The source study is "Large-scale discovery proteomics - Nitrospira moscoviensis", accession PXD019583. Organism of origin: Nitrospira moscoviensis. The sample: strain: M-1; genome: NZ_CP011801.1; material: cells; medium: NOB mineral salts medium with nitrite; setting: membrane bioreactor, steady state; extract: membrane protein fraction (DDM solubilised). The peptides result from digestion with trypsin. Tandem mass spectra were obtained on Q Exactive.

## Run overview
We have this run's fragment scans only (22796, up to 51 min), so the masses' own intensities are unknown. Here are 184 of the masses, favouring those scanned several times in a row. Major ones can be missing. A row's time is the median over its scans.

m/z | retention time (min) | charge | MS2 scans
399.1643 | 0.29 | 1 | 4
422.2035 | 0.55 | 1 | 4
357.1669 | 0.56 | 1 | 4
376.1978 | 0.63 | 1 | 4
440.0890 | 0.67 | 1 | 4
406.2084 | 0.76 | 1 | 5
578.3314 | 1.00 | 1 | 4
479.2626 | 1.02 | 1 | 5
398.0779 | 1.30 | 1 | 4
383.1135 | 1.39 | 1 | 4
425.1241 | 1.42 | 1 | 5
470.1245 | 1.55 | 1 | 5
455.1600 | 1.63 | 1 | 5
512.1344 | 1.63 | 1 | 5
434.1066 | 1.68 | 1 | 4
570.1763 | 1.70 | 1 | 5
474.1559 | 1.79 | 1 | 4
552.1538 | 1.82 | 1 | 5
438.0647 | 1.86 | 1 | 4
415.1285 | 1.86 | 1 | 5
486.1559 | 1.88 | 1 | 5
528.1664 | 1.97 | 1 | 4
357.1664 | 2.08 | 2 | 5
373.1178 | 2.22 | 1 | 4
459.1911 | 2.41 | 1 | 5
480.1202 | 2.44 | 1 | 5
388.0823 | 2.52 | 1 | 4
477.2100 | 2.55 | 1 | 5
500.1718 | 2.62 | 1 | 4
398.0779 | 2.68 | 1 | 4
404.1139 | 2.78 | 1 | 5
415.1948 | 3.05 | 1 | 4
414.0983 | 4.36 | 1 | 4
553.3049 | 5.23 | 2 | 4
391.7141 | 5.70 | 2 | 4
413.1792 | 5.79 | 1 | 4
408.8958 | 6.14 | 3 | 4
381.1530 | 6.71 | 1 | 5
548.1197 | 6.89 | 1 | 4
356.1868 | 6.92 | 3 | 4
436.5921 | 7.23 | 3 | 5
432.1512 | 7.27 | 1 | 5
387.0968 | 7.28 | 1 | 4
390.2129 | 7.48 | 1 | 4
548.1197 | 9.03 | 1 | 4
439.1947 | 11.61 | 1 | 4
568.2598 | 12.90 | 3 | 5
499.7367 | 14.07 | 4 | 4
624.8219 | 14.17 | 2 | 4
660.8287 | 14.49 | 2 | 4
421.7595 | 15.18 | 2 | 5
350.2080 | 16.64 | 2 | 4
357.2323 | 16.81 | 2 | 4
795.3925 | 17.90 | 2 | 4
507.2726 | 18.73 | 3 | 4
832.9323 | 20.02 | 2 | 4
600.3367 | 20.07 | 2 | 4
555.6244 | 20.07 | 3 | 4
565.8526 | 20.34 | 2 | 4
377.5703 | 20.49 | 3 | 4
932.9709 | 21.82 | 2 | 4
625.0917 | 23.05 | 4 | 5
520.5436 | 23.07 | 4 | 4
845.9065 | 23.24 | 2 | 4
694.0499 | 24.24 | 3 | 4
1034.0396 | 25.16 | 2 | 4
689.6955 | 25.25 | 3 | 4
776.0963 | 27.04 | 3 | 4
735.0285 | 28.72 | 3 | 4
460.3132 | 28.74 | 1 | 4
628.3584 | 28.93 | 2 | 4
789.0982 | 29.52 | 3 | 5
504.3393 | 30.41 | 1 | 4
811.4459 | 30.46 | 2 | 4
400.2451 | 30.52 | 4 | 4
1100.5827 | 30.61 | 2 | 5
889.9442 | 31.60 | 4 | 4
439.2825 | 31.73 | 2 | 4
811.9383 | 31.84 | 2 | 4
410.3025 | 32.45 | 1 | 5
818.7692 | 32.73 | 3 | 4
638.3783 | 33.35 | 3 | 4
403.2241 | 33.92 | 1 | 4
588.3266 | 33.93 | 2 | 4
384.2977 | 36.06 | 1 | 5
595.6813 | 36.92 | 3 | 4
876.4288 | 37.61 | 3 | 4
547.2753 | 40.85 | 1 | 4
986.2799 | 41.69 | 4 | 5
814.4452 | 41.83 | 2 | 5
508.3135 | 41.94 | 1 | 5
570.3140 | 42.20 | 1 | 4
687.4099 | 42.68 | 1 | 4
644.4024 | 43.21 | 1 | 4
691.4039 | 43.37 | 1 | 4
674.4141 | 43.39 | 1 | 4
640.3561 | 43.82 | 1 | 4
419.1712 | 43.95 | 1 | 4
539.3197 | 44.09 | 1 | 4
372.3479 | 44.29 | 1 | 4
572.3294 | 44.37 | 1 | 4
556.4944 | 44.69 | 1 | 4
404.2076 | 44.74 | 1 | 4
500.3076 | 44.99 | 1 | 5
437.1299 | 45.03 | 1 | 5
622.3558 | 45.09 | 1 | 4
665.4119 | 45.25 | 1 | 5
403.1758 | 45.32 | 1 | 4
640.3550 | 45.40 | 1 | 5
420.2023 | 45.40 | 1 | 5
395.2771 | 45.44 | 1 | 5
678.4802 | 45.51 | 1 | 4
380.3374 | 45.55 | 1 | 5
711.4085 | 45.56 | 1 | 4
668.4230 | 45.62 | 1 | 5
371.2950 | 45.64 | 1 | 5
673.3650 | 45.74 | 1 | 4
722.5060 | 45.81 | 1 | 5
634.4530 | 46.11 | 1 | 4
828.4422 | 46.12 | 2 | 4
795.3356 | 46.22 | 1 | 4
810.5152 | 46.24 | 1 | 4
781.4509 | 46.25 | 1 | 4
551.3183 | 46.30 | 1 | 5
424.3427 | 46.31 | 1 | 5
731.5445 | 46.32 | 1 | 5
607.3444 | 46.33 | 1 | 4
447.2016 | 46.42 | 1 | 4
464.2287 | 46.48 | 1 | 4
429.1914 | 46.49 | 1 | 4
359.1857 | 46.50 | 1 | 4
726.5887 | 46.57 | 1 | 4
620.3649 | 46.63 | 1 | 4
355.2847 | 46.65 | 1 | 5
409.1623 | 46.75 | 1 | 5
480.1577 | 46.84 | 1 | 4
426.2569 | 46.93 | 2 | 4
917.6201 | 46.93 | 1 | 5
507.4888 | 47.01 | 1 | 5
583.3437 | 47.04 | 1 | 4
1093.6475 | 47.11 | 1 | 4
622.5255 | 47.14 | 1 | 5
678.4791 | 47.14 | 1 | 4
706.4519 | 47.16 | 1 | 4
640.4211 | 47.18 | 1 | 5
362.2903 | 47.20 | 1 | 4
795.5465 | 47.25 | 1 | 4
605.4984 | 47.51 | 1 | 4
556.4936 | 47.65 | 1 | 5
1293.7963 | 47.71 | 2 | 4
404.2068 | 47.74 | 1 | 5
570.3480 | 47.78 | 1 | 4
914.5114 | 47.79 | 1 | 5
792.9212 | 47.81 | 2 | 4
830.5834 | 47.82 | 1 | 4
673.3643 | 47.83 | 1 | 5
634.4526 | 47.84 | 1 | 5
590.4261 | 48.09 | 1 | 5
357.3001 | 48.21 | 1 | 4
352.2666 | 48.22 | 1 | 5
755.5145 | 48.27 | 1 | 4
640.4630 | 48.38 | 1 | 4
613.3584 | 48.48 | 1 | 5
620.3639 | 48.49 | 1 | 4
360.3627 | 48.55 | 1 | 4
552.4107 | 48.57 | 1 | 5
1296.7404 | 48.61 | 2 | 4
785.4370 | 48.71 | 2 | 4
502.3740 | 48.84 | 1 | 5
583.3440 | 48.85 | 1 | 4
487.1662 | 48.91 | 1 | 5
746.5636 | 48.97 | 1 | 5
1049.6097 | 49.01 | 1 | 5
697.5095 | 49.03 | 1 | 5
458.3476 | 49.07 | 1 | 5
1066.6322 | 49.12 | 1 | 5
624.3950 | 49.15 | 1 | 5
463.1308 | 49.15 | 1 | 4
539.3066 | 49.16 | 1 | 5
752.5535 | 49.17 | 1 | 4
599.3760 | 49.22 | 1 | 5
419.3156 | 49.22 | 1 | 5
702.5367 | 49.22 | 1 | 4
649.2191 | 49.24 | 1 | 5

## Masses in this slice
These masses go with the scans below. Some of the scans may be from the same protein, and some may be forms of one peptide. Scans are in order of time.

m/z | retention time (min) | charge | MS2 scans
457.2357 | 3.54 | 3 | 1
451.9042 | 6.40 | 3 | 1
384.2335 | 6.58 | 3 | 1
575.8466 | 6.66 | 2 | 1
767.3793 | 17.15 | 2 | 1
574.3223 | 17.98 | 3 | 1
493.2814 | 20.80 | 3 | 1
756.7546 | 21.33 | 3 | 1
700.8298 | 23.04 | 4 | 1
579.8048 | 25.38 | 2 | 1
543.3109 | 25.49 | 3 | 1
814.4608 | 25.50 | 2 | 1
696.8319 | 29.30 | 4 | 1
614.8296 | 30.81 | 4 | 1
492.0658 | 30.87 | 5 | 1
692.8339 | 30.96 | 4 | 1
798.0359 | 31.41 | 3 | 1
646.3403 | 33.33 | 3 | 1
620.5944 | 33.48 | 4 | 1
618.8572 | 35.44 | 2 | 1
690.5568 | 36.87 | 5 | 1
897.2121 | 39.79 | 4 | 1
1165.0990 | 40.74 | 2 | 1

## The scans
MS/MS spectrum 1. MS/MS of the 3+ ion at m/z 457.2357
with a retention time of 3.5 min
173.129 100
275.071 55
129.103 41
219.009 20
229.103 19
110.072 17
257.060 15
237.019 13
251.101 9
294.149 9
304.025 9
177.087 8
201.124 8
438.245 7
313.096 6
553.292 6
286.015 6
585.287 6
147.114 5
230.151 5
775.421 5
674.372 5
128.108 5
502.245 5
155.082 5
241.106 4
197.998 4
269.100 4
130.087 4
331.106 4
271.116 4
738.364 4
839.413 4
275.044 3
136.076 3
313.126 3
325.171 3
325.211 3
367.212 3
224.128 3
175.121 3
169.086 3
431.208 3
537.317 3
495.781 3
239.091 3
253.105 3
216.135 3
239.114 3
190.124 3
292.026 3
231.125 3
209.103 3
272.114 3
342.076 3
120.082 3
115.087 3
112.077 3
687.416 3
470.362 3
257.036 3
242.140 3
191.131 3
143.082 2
Potential peptides:
* SLDSKTHVAHM[+15.9949]K (90%)
Peaks accounted for:
ion	m/z
immonium H	110.072
y1-H2O	129.103
y1-NH3	130.087
y1	147.114
a2	173.129
b2	201.124
y2-CH4SO	230.151
y2	294.149
y3-CH4SO	367.212
y3	431.208
y4-CH4SO	438.245
y4	502.245
y5-CH4SO	537.317
y10-CH4SO++	553.292
y10++	585.287
y6-CH4SO	674.372
y6	738.364
y7-CH4SO	775.421
y7	839.413

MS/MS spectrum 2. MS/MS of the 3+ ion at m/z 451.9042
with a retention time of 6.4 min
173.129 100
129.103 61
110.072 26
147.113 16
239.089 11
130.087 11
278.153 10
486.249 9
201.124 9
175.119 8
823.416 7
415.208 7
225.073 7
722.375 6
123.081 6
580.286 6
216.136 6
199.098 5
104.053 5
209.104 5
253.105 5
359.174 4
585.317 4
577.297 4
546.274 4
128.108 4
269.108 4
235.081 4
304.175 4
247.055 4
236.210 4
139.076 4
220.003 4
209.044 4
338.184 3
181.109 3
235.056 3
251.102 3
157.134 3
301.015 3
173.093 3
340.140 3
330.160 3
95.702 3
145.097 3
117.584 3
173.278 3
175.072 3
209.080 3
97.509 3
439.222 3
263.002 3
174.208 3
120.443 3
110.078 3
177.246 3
Against scan 1, the neutral mass is about 15.99 Da lighter. The peaks in common include that scan's b2 and y1. Shifted by that mass: that scan's y2 to 278.153, y3 to 415.208, y4 to 486.249, y6 to 722.375, y7 to 823.416.
Potential peptides:
* SLDSKTHVAHMK (99%)
Peaks accounted for:
ion	m/z
immonium M	104.053
immonium H	110.072
y1-H2O	129.103
y1-NH3	130.087
y1	147.113
a2	173.129
int AH-CO	181.109
b2	201.124
int AH	209.104
int SK	216.136
int HM	269.108
y2	278.153
int THV	338.184
y3	415.208
y4	486.249
y10++	577.297
y5	585.317
y6	722.375
y7	823.416

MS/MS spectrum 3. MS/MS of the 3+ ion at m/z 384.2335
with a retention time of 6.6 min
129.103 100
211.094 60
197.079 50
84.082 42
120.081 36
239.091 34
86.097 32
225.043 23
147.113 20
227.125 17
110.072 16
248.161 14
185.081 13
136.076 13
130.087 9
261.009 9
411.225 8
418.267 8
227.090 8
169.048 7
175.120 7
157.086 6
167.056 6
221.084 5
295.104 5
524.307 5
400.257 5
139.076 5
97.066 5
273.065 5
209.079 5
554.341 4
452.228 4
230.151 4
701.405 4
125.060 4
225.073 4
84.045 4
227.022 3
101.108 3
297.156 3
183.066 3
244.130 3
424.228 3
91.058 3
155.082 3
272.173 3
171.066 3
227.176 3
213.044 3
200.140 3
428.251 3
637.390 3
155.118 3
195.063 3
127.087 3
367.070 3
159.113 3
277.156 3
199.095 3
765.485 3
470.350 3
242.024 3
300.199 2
Potential peptides:
* AKADKIIYTK (99%)
Peaks accounted for:
ion	m/z
immonium K-NH3	84.082
immonium L/I	86.097
immonium K	101.108
b3-H2O++	127.087
y1-H2O	129.103
y1-NH3	130.087
immonium Y	136.076
y1	147.113
b2	200.140
y2-H2O	230.151
y2	248.161
y3	411.225
y4	524.307
y5	637.390
y6	765.485

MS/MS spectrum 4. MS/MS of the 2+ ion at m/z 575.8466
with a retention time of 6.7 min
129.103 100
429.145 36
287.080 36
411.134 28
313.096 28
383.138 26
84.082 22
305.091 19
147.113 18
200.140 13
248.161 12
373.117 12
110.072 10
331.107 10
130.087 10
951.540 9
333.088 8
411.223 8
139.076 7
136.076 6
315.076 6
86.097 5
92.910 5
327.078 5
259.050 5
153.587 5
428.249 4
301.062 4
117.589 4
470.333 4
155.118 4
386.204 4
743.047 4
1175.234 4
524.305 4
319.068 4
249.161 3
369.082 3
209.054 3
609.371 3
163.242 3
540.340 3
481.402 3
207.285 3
The same neutral mass as scan 3, in a different charge state and at about the same time. The peaks in common include that scan's b2, y1, y2, y3 and y4.
Potential peptides:
* AKADKIIYTK (99%)
Peaks accounted for:
ion	m/z
immonium K-NH3	84.082
immonium L/I	86.097
y1-H2O	129.103
y1-NH3	130.087
immonium Y	136.076
y1	147.113
b2	200.140
y2	248.161
b4	386.204
y3	411.223
y4	524.305
b6-H2O	609.371
y8	951.540

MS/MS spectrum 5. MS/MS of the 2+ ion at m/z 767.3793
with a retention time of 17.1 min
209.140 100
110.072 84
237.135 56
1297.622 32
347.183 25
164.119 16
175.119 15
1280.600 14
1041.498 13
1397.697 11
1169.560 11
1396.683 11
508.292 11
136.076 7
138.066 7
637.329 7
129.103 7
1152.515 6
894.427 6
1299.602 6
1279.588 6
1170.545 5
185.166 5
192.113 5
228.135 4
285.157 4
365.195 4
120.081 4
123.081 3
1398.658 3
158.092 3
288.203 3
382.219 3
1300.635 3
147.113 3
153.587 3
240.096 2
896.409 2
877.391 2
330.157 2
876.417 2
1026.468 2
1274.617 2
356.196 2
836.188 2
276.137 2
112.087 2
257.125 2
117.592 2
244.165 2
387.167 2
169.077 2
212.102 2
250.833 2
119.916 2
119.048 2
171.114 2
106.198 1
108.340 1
Potential peptides:
* HVQQFQEEGYLR (99%)
Peaks accounted for:
ion	m/z
immonium H	110.072
immonium R-NH3	112.087
immonium F	120.081
immonium Y	136.076
y1-NH3	158.092
y1	175.119
a2	209.140
int VQ	228.135
b2	237.135
int QQ	257.125
int QF	276.137
y2	288.203
b3-H2O	347.183
int VQQ	356.196
b3	365.195
y4	508.292
y5	637.329
y7-H2O	876.417
y7	894.427
b8	1026.468
y8	1041.498
y9	1169.560
y10-NH3	1280.600
y10	1297.622
y11	1396.683
y11 iso1	1397.697

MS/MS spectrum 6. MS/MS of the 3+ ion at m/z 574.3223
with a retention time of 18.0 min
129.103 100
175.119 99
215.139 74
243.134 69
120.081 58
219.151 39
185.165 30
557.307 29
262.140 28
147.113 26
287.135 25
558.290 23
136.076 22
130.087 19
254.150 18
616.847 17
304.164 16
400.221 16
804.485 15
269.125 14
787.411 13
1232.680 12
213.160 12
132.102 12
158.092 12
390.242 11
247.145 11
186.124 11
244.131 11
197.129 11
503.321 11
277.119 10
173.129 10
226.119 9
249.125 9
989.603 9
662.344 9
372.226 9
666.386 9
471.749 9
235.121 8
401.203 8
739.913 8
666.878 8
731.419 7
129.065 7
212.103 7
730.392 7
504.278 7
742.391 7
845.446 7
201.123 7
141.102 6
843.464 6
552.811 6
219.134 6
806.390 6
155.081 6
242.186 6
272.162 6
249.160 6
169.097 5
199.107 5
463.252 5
Potential peptides:
* IEFVGADGKTTVLKDK (99%)
Peaks accounted for:
ion	m/z
immonium F	120.081
y1-H2O	129.103
y1-NH3	130.087
y1	147.113
a2	215.139
b2	243.134
y2-H2O	244.131
y2	262.140
int FVG	304.164
y3-H2O	372.226
y3	390.242
y4	503.321
y10++	552.811
y12++	616.847
y13++	666.386
y14++	739.913
y7	804.485
y9	989.603
y12	1232.680

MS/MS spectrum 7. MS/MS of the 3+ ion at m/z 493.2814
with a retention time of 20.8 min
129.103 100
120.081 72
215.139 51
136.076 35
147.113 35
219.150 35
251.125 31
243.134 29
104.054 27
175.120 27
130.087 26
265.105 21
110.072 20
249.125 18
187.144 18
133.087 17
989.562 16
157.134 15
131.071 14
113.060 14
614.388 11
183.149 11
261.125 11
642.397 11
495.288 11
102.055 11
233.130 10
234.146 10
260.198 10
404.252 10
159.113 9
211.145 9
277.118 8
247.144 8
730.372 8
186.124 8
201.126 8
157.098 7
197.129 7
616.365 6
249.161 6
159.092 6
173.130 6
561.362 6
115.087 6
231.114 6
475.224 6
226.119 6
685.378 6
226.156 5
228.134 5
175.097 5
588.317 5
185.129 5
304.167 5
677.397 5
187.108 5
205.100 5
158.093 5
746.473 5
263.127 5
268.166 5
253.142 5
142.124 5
Against scan 6, the neutral mass is about 243.12 Da lighter. The peaks in common include scan 6's b2 and y1. Shifted by that mass, divided by the ion's charge: scan 6's y4 to 260.198 (y2 here), y7 to 561.362 (y5 here), y9 to 746.473 (y7 here), y12 to 989.562 (y10 here), y12++ to 495.288 (y10++ here).
Potential peptides:
* IEFVGADGKTTVLK (90%)
Peaks accounted for:
ion	m/z
immonium E	102.055
immonium F	120.081
y1-H2O	129.103
y1-NH3	130.087
y1	147.113
a2	215.139
int VGA	228.134
b2	243.134
y2	260.198
int FVG	304.167
y10++	495.288
y5	561.362
y7	746.473
y10	989.562

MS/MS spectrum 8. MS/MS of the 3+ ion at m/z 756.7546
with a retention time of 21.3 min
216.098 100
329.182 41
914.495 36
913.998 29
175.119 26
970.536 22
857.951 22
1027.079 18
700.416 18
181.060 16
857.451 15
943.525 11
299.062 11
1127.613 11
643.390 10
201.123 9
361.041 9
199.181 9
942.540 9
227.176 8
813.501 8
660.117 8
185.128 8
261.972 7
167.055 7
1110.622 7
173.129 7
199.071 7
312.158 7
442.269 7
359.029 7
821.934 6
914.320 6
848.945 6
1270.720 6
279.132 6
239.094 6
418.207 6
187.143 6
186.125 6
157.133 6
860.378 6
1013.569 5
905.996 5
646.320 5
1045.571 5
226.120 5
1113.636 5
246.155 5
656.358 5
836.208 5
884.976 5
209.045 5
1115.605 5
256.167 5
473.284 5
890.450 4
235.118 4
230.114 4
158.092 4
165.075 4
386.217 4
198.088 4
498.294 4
Potential peptides:
* SQLIIANLSGRGDKDVQQVAR (99%)
Peaks accounted for:
ion	m/z
int IA-CO	157.133
y1-NH3	158.092
int LS-CO	173.129
y1	175.119
int IA	185.128
b2-H2O	198.088
b2-NH3	199.071
int LI-CO	199.181
int LS	201.123
b2	216.098
int LI	227.176
y2	246.155
b3-NH3	312.158
b3	329.182
b4	442.269
y4	473.284
y6	700.416
y15++	821.934
y16-NH3++	848.945
y16++	857.451
y16++ iso1	857.951
y17++	913.998
y17++ iso1	914.495
y8	943.525
y18++	970.536
y19++	1027.079

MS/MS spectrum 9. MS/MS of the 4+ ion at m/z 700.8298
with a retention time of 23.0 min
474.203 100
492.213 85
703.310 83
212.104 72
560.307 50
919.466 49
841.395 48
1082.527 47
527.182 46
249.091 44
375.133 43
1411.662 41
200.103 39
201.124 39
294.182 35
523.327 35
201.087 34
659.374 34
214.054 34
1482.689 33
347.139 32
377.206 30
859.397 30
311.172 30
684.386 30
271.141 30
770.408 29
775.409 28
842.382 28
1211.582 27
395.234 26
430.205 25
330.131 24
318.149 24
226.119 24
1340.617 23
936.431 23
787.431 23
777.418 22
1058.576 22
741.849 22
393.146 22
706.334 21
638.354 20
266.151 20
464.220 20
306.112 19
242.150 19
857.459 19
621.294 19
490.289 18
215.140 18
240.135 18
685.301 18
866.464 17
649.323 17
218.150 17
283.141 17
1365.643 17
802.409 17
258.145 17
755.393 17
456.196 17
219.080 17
Potential peptides:
* TM[+15.9949]GSVPNVGLM[+15.9949]AQAAEEYGSHDKTFK (99%)
Peaks accounted for:
ion	m/z
int AQ	200.103
int AE	201.087
int PN	212.104
int M[+15.9949]A	219.080
b2	249.091
int NVG	271.141
y2	294.182
b3	306.112
y5-NH3++	311.172
int GLM[+15.9949]	318.149
int AEE	330.131
int M[+15.9949]AQ	347.139
b4-H2O	375.133
b4	393.146
y3	395.234
a5	464.220
b5-H2O	474.203
b5	492.213
y4	523.327
y5	638.354
b7-H2O	685.301
b7	703.310
y12++	706.334
y13++	741.849
y6	775.409
y15++	841.395
b9-NH3	842.382
b9	859.397
y8	919.466
y9	1082.527
y10	1211.582
y11	1340.617
y12	1411.662
y13	1482.689
Probably mixed in: KYEEALSDAENAKMELEK, charge 3, m/z 700.01; its peaks: b5 621.294, y5 649.323, y6 777.418, b8 936.431

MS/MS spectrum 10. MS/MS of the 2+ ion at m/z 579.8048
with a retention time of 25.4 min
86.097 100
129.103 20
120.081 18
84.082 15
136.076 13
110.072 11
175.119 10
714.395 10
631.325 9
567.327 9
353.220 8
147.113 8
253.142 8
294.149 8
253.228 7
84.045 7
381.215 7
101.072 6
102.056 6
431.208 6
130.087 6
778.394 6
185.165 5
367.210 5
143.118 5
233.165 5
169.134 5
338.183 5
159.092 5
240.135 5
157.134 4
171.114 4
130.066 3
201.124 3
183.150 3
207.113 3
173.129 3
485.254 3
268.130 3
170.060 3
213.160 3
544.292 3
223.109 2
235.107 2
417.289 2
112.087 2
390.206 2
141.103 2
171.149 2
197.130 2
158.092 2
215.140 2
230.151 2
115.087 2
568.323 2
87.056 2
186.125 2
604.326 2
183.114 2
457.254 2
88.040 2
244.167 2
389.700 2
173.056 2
Potential peptides:
* [-17.0265]-QGVLFSLHM[+15.9949]K (99%)
Peaks accounted for:
ion	m/z
a1	84.045
immonium K-NH3	84.082
immonium L/I	86.097
immonium Q	101.072
immonium H	110.072
immonium F	120.081
y1-H2O	129.103
y1-NH3	130.087
y1	147.113
int SL-CO	173.129
int SL-H2O	183.114
int VL-CO	185.165
int SL	201.124
int FS-CO	207.113
int VL	213.160
y2-CH4SO	230.151
int FS	235.107
a3	240.135
b3	268.130
y2	294.149
int SLH	338.183
a4	353.220
y3-CH4SO	367.210
b4	381.215
y6++	389.700
y3	431.208
int FSLH	485.254
y4	544.292
y5-CH4SO	567.327
y5	631.325
y6-CH4SO	714.395
y6	778.394

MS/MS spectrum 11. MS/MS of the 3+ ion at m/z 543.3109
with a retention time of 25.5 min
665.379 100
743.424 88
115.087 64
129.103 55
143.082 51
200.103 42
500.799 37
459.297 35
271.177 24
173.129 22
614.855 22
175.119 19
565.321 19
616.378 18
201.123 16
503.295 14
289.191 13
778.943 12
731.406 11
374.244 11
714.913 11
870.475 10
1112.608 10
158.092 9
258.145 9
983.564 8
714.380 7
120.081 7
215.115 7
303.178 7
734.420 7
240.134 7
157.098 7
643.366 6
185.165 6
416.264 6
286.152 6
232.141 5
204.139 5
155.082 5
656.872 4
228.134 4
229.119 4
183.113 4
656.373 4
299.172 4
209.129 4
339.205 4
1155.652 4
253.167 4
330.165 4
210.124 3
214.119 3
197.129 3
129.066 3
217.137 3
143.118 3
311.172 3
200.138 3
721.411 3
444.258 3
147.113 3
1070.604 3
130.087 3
Potential peptides:
* AAGVTVELRDISLAGR (99%)
Peaks accounted for:
ion	m/z
a2	115.087
int AG	129.066
int GV-CO	129.103
b2	143.082
int GV	157.098
y1-NH3	158.092
int VT-CO	173.129
y1	175.119
int VT-H2O	183.113
b3	200.103
int VT	201.123
y2-NH3	215.115
int AGV	228.134
int VE	229.119
y2	232.141
int GVT-H2O	240.134
int GVT	258.145
a4	271.177
y3-NH3	286.152
b4	299.172
y3	303.178
int TVE	330.165
y4	416.264
y8++	444.258
y9++	500.799
y5	503.295
y10++	565.321
y11++	614.855
y6	616.378
y12-H2O++	656.373
y12-NH3++	656.872
y12++	665.379
y7-NH3	714.380
y13++	714.913
y7	731.406
y14-H2O++	734.420
y14++	743.424
y15++	778.943
y8-NH3	870.475
y9-NH3	983.564
y10-NH3	1112.608

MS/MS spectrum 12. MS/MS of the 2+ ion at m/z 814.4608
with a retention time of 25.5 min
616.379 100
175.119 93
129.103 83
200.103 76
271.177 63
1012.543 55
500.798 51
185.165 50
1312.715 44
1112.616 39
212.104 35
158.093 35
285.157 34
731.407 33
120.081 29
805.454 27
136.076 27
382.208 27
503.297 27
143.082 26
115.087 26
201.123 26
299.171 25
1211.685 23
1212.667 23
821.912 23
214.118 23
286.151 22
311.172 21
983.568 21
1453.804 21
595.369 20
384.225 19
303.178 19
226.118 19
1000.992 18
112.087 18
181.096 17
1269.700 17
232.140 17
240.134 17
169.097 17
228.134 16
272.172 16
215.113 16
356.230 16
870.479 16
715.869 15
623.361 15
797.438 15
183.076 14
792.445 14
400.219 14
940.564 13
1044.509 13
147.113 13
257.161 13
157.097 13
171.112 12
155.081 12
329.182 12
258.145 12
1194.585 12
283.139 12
Same neutral mass as scan 11, in a different charge state and at about the same time. The peaks in common include scan 11's b4, y1, y2, y3, y5, y6, y7 and y9++.
Potential peptides:
* AAGVTVELRDISLAGR (99%)
Peaks accounted for:
ion	m/z
immonium R-NH3	112.087
a2	115.087
int GV-CO	129.103
b2	143.082
int GV	157.097
y1-NH3	158.093
y1	175.119
b3	200.103
int VT	201.123
y2-NH3	215.113
int AGV	228.134
y2	232.140
int GVT-H2O	240.134
int GVT	258.145
a4	271.177
y3-NH3	286.151
b4	299.171
y3	303.178
int AGVT	329.182
b5-H2O	382.208
b5	400.219
y9++	500.798
y5	503.297
y6	616.379
y7	731.407
prec-H2O++	805.454
y8-NH3	870.479
y9-NH3	983.568
b10	1012.543
y10-NH3	1112.616
y11-NH3	1211.685
b12	1212.667
y12-NH3	1312.715
b15	1453.804

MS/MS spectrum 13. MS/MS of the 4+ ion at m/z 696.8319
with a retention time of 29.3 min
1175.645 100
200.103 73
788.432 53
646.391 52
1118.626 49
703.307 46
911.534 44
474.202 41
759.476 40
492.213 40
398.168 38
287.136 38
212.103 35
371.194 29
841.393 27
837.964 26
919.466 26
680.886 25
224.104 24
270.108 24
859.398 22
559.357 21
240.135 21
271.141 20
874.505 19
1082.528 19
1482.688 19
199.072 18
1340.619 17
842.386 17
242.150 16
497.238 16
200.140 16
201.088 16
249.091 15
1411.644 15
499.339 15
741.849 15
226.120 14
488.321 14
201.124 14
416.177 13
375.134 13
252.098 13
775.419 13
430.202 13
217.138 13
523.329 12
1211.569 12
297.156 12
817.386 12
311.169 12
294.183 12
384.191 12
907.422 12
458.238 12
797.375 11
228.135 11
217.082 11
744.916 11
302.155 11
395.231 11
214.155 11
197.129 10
Compared with scan 9, the neutral mass is about 15.99 Da lighter. Recurring here: that scan's y8, y9, y10, y11, y12, y13, y13++ and y15++.
Potential peptides:
* TM[+15.9949]GSVPNVGLMAQAAEEYGSHDKTFK (99%)
Peaks accounted for:
ion	m/z
b2	249.091
int NVG	271.141
y2	294.183
int GLM	302.155
y5-NH3++	311.169
b4-H2O	375.134
y3	395.231
b5-H2O	474.202
b5	492.213
y4	523.329
b7	703.307
y13++	741.849
y6	775.419
b23+++	797.375
y15++	841.393
b9	859.398
y8	919.466
y9	1082.528
y10	1211.569
y11	1340.619
y12	1411.644
y13	1482.688

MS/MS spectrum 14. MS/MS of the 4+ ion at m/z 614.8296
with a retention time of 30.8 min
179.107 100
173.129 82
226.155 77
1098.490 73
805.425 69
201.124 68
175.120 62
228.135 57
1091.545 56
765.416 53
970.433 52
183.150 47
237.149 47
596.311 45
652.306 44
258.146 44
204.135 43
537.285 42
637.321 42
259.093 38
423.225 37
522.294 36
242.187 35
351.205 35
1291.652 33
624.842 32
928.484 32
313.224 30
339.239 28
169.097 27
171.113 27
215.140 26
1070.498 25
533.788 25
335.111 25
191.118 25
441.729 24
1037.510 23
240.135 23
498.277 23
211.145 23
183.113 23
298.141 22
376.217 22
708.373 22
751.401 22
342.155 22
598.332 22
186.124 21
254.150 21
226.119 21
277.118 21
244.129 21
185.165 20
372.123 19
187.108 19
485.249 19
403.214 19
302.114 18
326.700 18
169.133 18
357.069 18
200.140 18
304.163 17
Potential peptides:
* ISDPKIFGHAVTVYYKDVFEK (99%)
Peaks accounted for:
ion	m/z
a2	173.129
b2-H2O	183.113
b2	201.124
y2-H2O	258.146
b3-H2O	298.141
int PKI	339.239
int FGH	342.155
y3	423.225
y4	522.294
b10++	533.788
b12-H2O++	624.842
y5	637.321
y6	765.416
y7	928.484
y8	1091.545
y10	1291.652

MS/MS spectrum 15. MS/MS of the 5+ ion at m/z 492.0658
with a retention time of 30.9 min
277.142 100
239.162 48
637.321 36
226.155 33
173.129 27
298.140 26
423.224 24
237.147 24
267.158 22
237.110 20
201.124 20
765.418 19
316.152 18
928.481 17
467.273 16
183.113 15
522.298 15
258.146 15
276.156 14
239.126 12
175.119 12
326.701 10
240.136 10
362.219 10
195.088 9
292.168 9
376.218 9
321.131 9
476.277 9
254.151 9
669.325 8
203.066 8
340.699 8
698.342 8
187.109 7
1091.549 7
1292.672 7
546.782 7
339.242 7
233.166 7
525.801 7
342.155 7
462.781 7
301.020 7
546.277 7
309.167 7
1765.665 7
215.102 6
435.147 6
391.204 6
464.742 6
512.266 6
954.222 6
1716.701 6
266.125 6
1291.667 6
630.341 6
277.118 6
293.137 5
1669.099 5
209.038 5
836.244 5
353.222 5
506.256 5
The same neutral mass as scan 14, in a different charge state and at about the same time. The peaks in common include scan 14's b2, y3, y4, y5, y6, y7, y8 and y10.
Potential peptides:
* ISDPKIFGHAVTVYYKDVFEK (99%)
Peaks accounted for:
ion	m/z
a2	173.129
b2-H2O	183.113
b2	201.124
y2-H2O	258.146
int GHA	266.125
y2	276.156
b3-H2O	298.140
b3	316.152
int PKI	339.242
int FGH	342.155
y3	423.224
y7++	464.742
y4	522.298
y8++	546.277
y8++ iso1	546.782
y5	637.321
y6	765.418
y7	928.481
y8	1091.549
y10	1291.667
y10 iso1	1292.672

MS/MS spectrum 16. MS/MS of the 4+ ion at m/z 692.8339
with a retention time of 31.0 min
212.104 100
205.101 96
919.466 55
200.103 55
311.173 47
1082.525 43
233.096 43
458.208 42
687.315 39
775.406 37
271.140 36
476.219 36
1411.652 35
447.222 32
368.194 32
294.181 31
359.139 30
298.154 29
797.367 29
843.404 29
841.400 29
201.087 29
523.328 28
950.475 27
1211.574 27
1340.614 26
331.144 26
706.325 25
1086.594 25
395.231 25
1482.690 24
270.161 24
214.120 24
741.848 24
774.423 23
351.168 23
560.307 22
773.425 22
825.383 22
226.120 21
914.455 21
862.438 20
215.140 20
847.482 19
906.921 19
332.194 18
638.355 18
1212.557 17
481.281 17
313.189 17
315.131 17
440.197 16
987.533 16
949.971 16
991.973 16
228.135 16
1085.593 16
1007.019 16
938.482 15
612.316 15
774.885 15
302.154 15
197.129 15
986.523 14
Relative to scan 13, the neutral mass is about 15.99 Da lighter. Shared peaks include scan 13's y8, y9, y10, y11, y12, y13, y13++ and y15++. Moved by the same mass: scan 13's b2 to 233.096, b5 to 476.219, b7 to 687.315, b9 to 843.404.
Potential peptides:
* TMGSVPNVGLMAQAAEEYGSHDKTFK (99%)
Peaks accounted for:
ion	m/z
int VP	197.129
int AQ	200.103
int AE	201.087
a2	205.101
int PN	212.104
int NV	214.120
b2	233.096
int NVG	271.140
y2	294.181
int GLM	302.154
int VPN	311.173
int MAQ	331.144
b4-H2O	359.139
int PNVG	368.194
y3	395.231
b5-H2O	458.208
b5	476.219
int PNVGL	481.281
y4	523.328
int PNVGLM	612.316
y5	638.355
b7	687.315
y12++	706.325
y13++	741.848
y6	775.406
y14-NH3++	797.367
b9-H2O	825.383
y15++	841.400
b9	843.404
y7	862.438
y16++	906.921
y8	919.466
b10-H2O	938.482
y18++	991.973
y9	1082.525
y10	1211.574
y11	1340.614
y12	1411.652
y13	1482.690

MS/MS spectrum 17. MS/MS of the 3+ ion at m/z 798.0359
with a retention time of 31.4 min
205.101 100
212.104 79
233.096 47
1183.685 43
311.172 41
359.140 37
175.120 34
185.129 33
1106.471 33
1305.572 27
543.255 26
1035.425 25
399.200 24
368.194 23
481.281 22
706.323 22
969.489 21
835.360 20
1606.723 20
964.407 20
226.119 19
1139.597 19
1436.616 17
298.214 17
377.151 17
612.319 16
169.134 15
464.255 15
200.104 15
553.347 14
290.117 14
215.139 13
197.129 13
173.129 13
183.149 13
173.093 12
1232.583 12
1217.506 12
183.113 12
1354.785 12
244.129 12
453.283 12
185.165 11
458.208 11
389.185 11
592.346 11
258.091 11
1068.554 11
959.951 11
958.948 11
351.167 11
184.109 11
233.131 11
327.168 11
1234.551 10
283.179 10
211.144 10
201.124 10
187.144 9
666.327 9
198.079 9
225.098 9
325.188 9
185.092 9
Relative to scan 16, the neutral mass is about 376.22 Da lighter. Recurring here: scan 16's b2. Shifted by that mass: scan 16's y8 to 543.255 (y5 here), y10 to 835.360 (y7 here), y11 to 964.407 (y8 here), y13 to 1106.471 (y10 here).
Potential peptides:
* TMGSVPNVGLMAQAAEEYGSHDK (99%)
Peaks accounted for:
ion	m/z
int VP-CO	169.134
int PN-CO	184.109
int VP	197.129
y3++	200.104
a2	205.101
int PN	212.104
int SH	225.098
b2	233.096
y2-H2O	244.129
b3	290.117
int VPN	311.172
b4-H2O	359.140
int PNVG	368.194
b4	377.151
y3	399.200
b5-H2O	458.208
int PNVGL	481.281
y5	543.255
int PNVGLM	612.319
y6	706.323
y7	835.360
y18++	958.948
y8	964.407
y10	1106.471
y11-NH3	1217.506
y12	1305.572
y13	1436.616
y15	1606.723

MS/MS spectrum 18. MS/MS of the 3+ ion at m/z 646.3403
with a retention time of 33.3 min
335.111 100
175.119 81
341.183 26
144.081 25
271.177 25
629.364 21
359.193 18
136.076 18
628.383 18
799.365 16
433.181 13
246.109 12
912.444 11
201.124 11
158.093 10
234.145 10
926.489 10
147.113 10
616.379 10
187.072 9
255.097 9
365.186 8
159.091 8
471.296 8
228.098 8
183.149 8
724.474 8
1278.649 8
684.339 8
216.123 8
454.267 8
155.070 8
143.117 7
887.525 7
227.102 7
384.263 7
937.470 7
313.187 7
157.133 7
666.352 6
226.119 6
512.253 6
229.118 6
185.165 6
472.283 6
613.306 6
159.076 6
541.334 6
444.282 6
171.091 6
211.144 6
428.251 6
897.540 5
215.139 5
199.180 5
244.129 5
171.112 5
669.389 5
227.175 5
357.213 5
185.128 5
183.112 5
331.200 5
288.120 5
Potential peptides:
* DKIALQAGEVIDATFMSK (99%)
Peaks accounted for:
ion	m/z
y1	147.113
b2-H2O	226.119
b2-NH3	227.102
y2	234.145
b2	244.129
b3	357.213
y3	365.186
b4	428.251
y4	512.253
b5	541.334
y5	613.306
b6	669.389
y6	684.339
y7	799.365
y8	912.444
b9	926.489

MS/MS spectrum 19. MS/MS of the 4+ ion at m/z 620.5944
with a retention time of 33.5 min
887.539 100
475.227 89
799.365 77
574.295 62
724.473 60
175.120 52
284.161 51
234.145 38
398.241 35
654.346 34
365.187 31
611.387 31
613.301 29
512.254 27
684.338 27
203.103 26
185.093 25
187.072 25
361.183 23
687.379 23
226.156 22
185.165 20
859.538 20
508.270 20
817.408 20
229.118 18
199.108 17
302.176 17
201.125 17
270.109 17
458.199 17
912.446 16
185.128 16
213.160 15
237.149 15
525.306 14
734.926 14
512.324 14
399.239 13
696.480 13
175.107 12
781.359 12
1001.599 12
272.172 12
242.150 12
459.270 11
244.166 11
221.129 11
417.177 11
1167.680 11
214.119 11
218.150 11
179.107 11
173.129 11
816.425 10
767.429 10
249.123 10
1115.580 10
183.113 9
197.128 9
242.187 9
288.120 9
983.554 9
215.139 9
Relative to scan 18, the neutral mass is about 542.35 Da heavier. Recurring here: that scan's y2, y3, y4, y5, y6, y7 and y8.
Potential peptides:
* TTVLKDKIALQAGEVIDATFMSK (90%)
Peaks accounted for:
ion	m/z
a2	175.107
b2-H2O	185.093
b2	203.103
y2	234.145
int DAT-H2O	270.109
b3-H2O	284.161
int DAT	288.120
b3	302.176
y3	365.187
y4	512.254
y5	613.301
y6	684.338
b14++	734.926
y7-H2O	781.359
y7	799.365
y8	912.446

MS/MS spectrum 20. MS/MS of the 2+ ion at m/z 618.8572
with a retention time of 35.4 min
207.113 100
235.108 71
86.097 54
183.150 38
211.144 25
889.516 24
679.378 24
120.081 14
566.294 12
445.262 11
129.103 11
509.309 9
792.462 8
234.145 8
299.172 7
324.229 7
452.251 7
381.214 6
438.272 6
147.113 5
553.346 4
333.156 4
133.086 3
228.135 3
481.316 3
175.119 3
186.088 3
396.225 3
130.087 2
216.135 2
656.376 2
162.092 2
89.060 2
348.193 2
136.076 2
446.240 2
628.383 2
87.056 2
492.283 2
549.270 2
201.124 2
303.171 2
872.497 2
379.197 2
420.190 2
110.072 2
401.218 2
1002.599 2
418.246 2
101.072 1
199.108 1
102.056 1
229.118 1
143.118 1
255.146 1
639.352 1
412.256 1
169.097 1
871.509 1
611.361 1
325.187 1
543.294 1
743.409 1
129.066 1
Potential peptides:
* SFLPIINAFSK (99%)
Peaks accounted for:
ion	m/z
immonium L/I	86.097
immonium N	87.056
immonium F	120.081
y1-H2O	129.103
y1-NH3	130.087
y1	147.113
int LP-CO	183.150
int NA	186.088
a2	207.113
int LP	211.144
y2-H2O	216.135
int IN	228.135
y2	234.145
b2	235.108
int INA	299.172
int LPI	324.229
int NAF	333.156
b3	348.193
y3	381.214
int IINA	412.256
int NAFS	420.190
int PIIN	438.272
y8++	445.262
int INAF	446.240
y4	452.251
int PIINA	509.309
y5-NH3	549.270
y5	566.294
int PIINAF	656.376
y6	679.378
y7	792.462
y8-H2O	871.509
y8-NH3	872.497
y8	889.516
y9	1002.599

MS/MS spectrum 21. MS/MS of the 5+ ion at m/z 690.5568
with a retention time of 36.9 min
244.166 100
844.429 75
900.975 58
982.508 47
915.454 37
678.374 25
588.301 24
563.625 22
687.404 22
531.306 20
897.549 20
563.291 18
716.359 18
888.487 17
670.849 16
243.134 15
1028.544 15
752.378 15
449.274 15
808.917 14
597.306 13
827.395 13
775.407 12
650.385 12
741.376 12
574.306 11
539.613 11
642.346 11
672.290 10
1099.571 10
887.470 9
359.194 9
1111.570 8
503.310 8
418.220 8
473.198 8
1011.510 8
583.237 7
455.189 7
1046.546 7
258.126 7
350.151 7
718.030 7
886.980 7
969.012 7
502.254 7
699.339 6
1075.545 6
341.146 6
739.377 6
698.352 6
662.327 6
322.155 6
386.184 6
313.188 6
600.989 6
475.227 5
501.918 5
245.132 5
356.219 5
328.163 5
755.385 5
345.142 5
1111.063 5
Potential peptides:
* KVGEIDNRGSHFYLALYWAQALAQQTQDPK via the M+1 peak (98%)
Peaks accounted for:
ion	m/z
int EI	243.134
y2	244.166
int WA	258.126
int QAL	313.188
int YW-CO	322.155
int AQQ	328.163
int QDP	341.146
int TQD	345.142
int YW	350.151
y3	359.194
int WAQ	386.184
int QTQD	473.198
b13+++	501.918
b13+++ iso1	502.254
b14+++	539.613
b15+++	563.291
b15+++ iso1	563.625
y5	588.301
b11++	597.306
b16+++	600.989
b6	642.346
b12-NH3++	662.327
y6-H2O	698.352
y6-NH3	699.339
y6	716.359
b13++	752.378
b14++	808.917
y7-NH3	827.395
b16++	900.975
y8	915.454
b17++	982.508
y9-NH3	1011.510
y9	1028.544
b18++	1075.545
y10	1099.571
b19++	1111.063
b19++ iso1	1111.570

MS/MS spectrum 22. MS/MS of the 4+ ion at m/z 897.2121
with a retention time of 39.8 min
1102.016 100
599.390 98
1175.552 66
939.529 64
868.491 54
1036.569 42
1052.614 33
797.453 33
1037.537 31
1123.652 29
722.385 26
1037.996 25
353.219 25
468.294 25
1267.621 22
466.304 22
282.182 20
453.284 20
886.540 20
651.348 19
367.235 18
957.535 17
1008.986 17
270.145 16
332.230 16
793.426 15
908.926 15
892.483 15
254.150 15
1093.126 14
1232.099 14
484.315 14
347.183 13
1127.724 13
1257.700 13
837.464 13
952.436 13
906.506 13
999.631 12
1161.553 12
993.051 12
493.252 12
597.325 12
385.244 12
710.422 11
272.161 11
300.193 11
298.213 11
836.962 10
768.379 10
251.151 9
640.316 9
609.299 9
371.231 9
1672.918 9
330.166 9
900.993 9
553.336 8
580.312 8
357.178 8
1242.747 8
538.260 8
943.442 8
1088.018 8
Potential peptides:
* HVQQFQEEGYLRWDSLGEFLALAASLEHLAK (99%)
Peaks accounted for:
ion	m/z
int HL	251.151
int ASL-H2O	254.150
int ASL	272.161
int LAL	298.213
int SLE	330.166
b3-H2O	347.183
y4	468.294
b4	493.252
y5-NH3	580.312
b5	640.316
y6	710.422
b6	768.379
y7	797.453
y8	868.491
b14++	908.926
y9	939.529
b15-H2O++	943.442
b15++	952.436
b16++	1008.986
y10	1052.614
b18++	1102.016
y11	1123.652
b19++	1175.552
b20++	1232.099
b21++	1267.621

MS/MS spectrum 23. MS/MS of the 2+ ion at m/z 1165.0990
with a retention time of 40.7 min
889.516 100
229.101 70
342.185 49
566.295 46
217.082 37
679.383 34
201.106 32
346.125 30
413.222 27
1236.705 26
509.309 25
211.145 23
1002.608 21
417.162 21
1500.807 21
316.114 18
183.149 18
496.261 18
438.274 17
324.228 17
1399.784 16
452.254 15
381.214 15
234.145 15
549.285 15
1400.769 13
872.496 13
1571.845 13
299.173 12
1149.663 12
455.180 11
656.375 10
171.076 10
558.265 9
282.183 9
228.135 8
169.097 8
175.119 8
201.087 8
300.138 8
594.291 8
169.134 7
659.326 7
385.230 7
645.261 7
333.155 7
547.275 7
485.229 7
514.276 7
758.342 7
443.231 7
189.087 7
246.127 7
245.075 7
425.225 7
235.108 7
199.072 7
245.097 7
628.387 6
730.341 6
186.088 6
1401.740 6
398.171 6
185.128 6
Compared with scan 20, this peptide measures about 1092.48 Da heavier. Recurring here: that scan's y2, y3, y4, y5, y6, y8 and y9.
Potential peptides:
* TDEAPMLATYSFLPIINAFSK (99%)
Peaks accounted for:
ion	m/z
int AP	169.097
int LP-CO	183.149
int LA	185.128
int NA	186.088
a2	189.087
b2-H2O	199.072
int EA	201.087
int PM-CO	201.106
int LP	211.145
b2	217.082
int IN	228.135
int PM	229.101
y2	234.145
int SF	235.108
int DE	245.075
int INA	299.173
int APM	300.138
int DEA	316.114
int LPI	324.228
int NAF	333.155
int PML	342.185
b3	346.125
y3	381.214
int YSF	398.171
int APML	413.222
b4	417.162
int PIIN	438.274
y4	452.254
int PIINA	509.309
y5	566.295
b6	645.261
int PIINAF	656.375
y6	679.383
a7	730.341
b7	758.342
y8-NH3	872.496
y8	889.516
y9	1002.608
y10	1149.663
y11	1236.705
y12	1399.784
y13	1500.807
y14	1571.845

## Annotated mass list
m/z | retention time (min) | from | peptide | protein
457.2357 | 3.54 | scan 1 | SLDSKTHVAHM[+15.9949]K | idh
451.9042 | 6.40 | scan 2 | SLDSKTHVAHMK | idh
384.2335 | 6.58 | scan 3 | AKADKIIYTK | idh
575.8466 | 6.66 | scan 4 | AKADKIIYTK | idh
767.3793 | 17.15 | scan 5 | HVQQFQEEGYLR | idh
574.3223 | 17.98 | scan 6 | IEFVGADGKTTVLKDK | idh
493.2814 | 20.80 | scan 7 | IEFVGADGKTTVLK | idh
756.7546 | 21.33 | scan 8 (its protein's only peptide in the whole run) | SQLIIANLSGRGDKDVQQVAR | trpB (rests on one peptide)
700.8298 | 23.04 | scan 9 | TM[+15.9949]GSVPNVGLM[+15.9949]AQAAEEYGSHDKTFK | idh
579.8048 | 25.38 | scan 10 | [-17.0265]-QGVLFSLHM[+15.9949]K | idh
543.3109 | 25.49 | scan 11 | AAGVTVELRDISLAGR | idh
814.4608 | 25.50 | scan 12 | AAGVTVELRDISLAGR | idh
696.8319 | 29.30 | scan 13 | TM[+15.9949]GSVPNVGLMAQAAEEYGSHDKTFK | idh
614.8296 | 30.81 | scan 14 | ISDPKIFGHAVTVYYKDVFEK | idh
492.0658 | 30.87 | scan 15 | ISDPKIFGHAVTVYYKDVFEK | idh
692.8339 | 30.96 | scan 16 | TMGSVPNVGLMAQAAEEYGSHDKTFK | idh
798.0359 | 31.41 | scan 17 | TMGSVPNVGLMAQAAEEYGSHDK | idh
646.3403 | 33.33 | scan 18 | DKIALQAGEVIDATFMSK | idh
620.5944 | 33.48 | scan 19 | TTVLKDKIALQAGEVIDATFMSK | idh
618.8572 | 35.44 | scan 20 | SFLPIINAFSK | idh
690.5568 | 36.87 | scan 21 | KVGEIDNRGSHFYLALYWAQALAQQTQDPK via the M+1 peak | idh
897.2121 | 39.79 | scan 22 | HVQQFQEEGYLRWDSLGEFLALAASLEHLAK | idh
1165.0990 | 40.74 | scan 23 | TDEAPMLATYSFLPIINAFSK | idh

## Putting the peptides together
- Scans 1, 2, 3, 4, 5, 6, 7, 9, 10, 11, 12, 13, 14, 15, 16, 17, 18, 19, 20, 21, 22 and 23: 16 peptides of Isocitrate dehydrogenase [NADP] (idh, A0A0K2G8E9). These scans cover residues 2-48, 167-178, 199-230, 247-256, 262-282, 404-429, 590-620 and 651-680 of its 743 residues.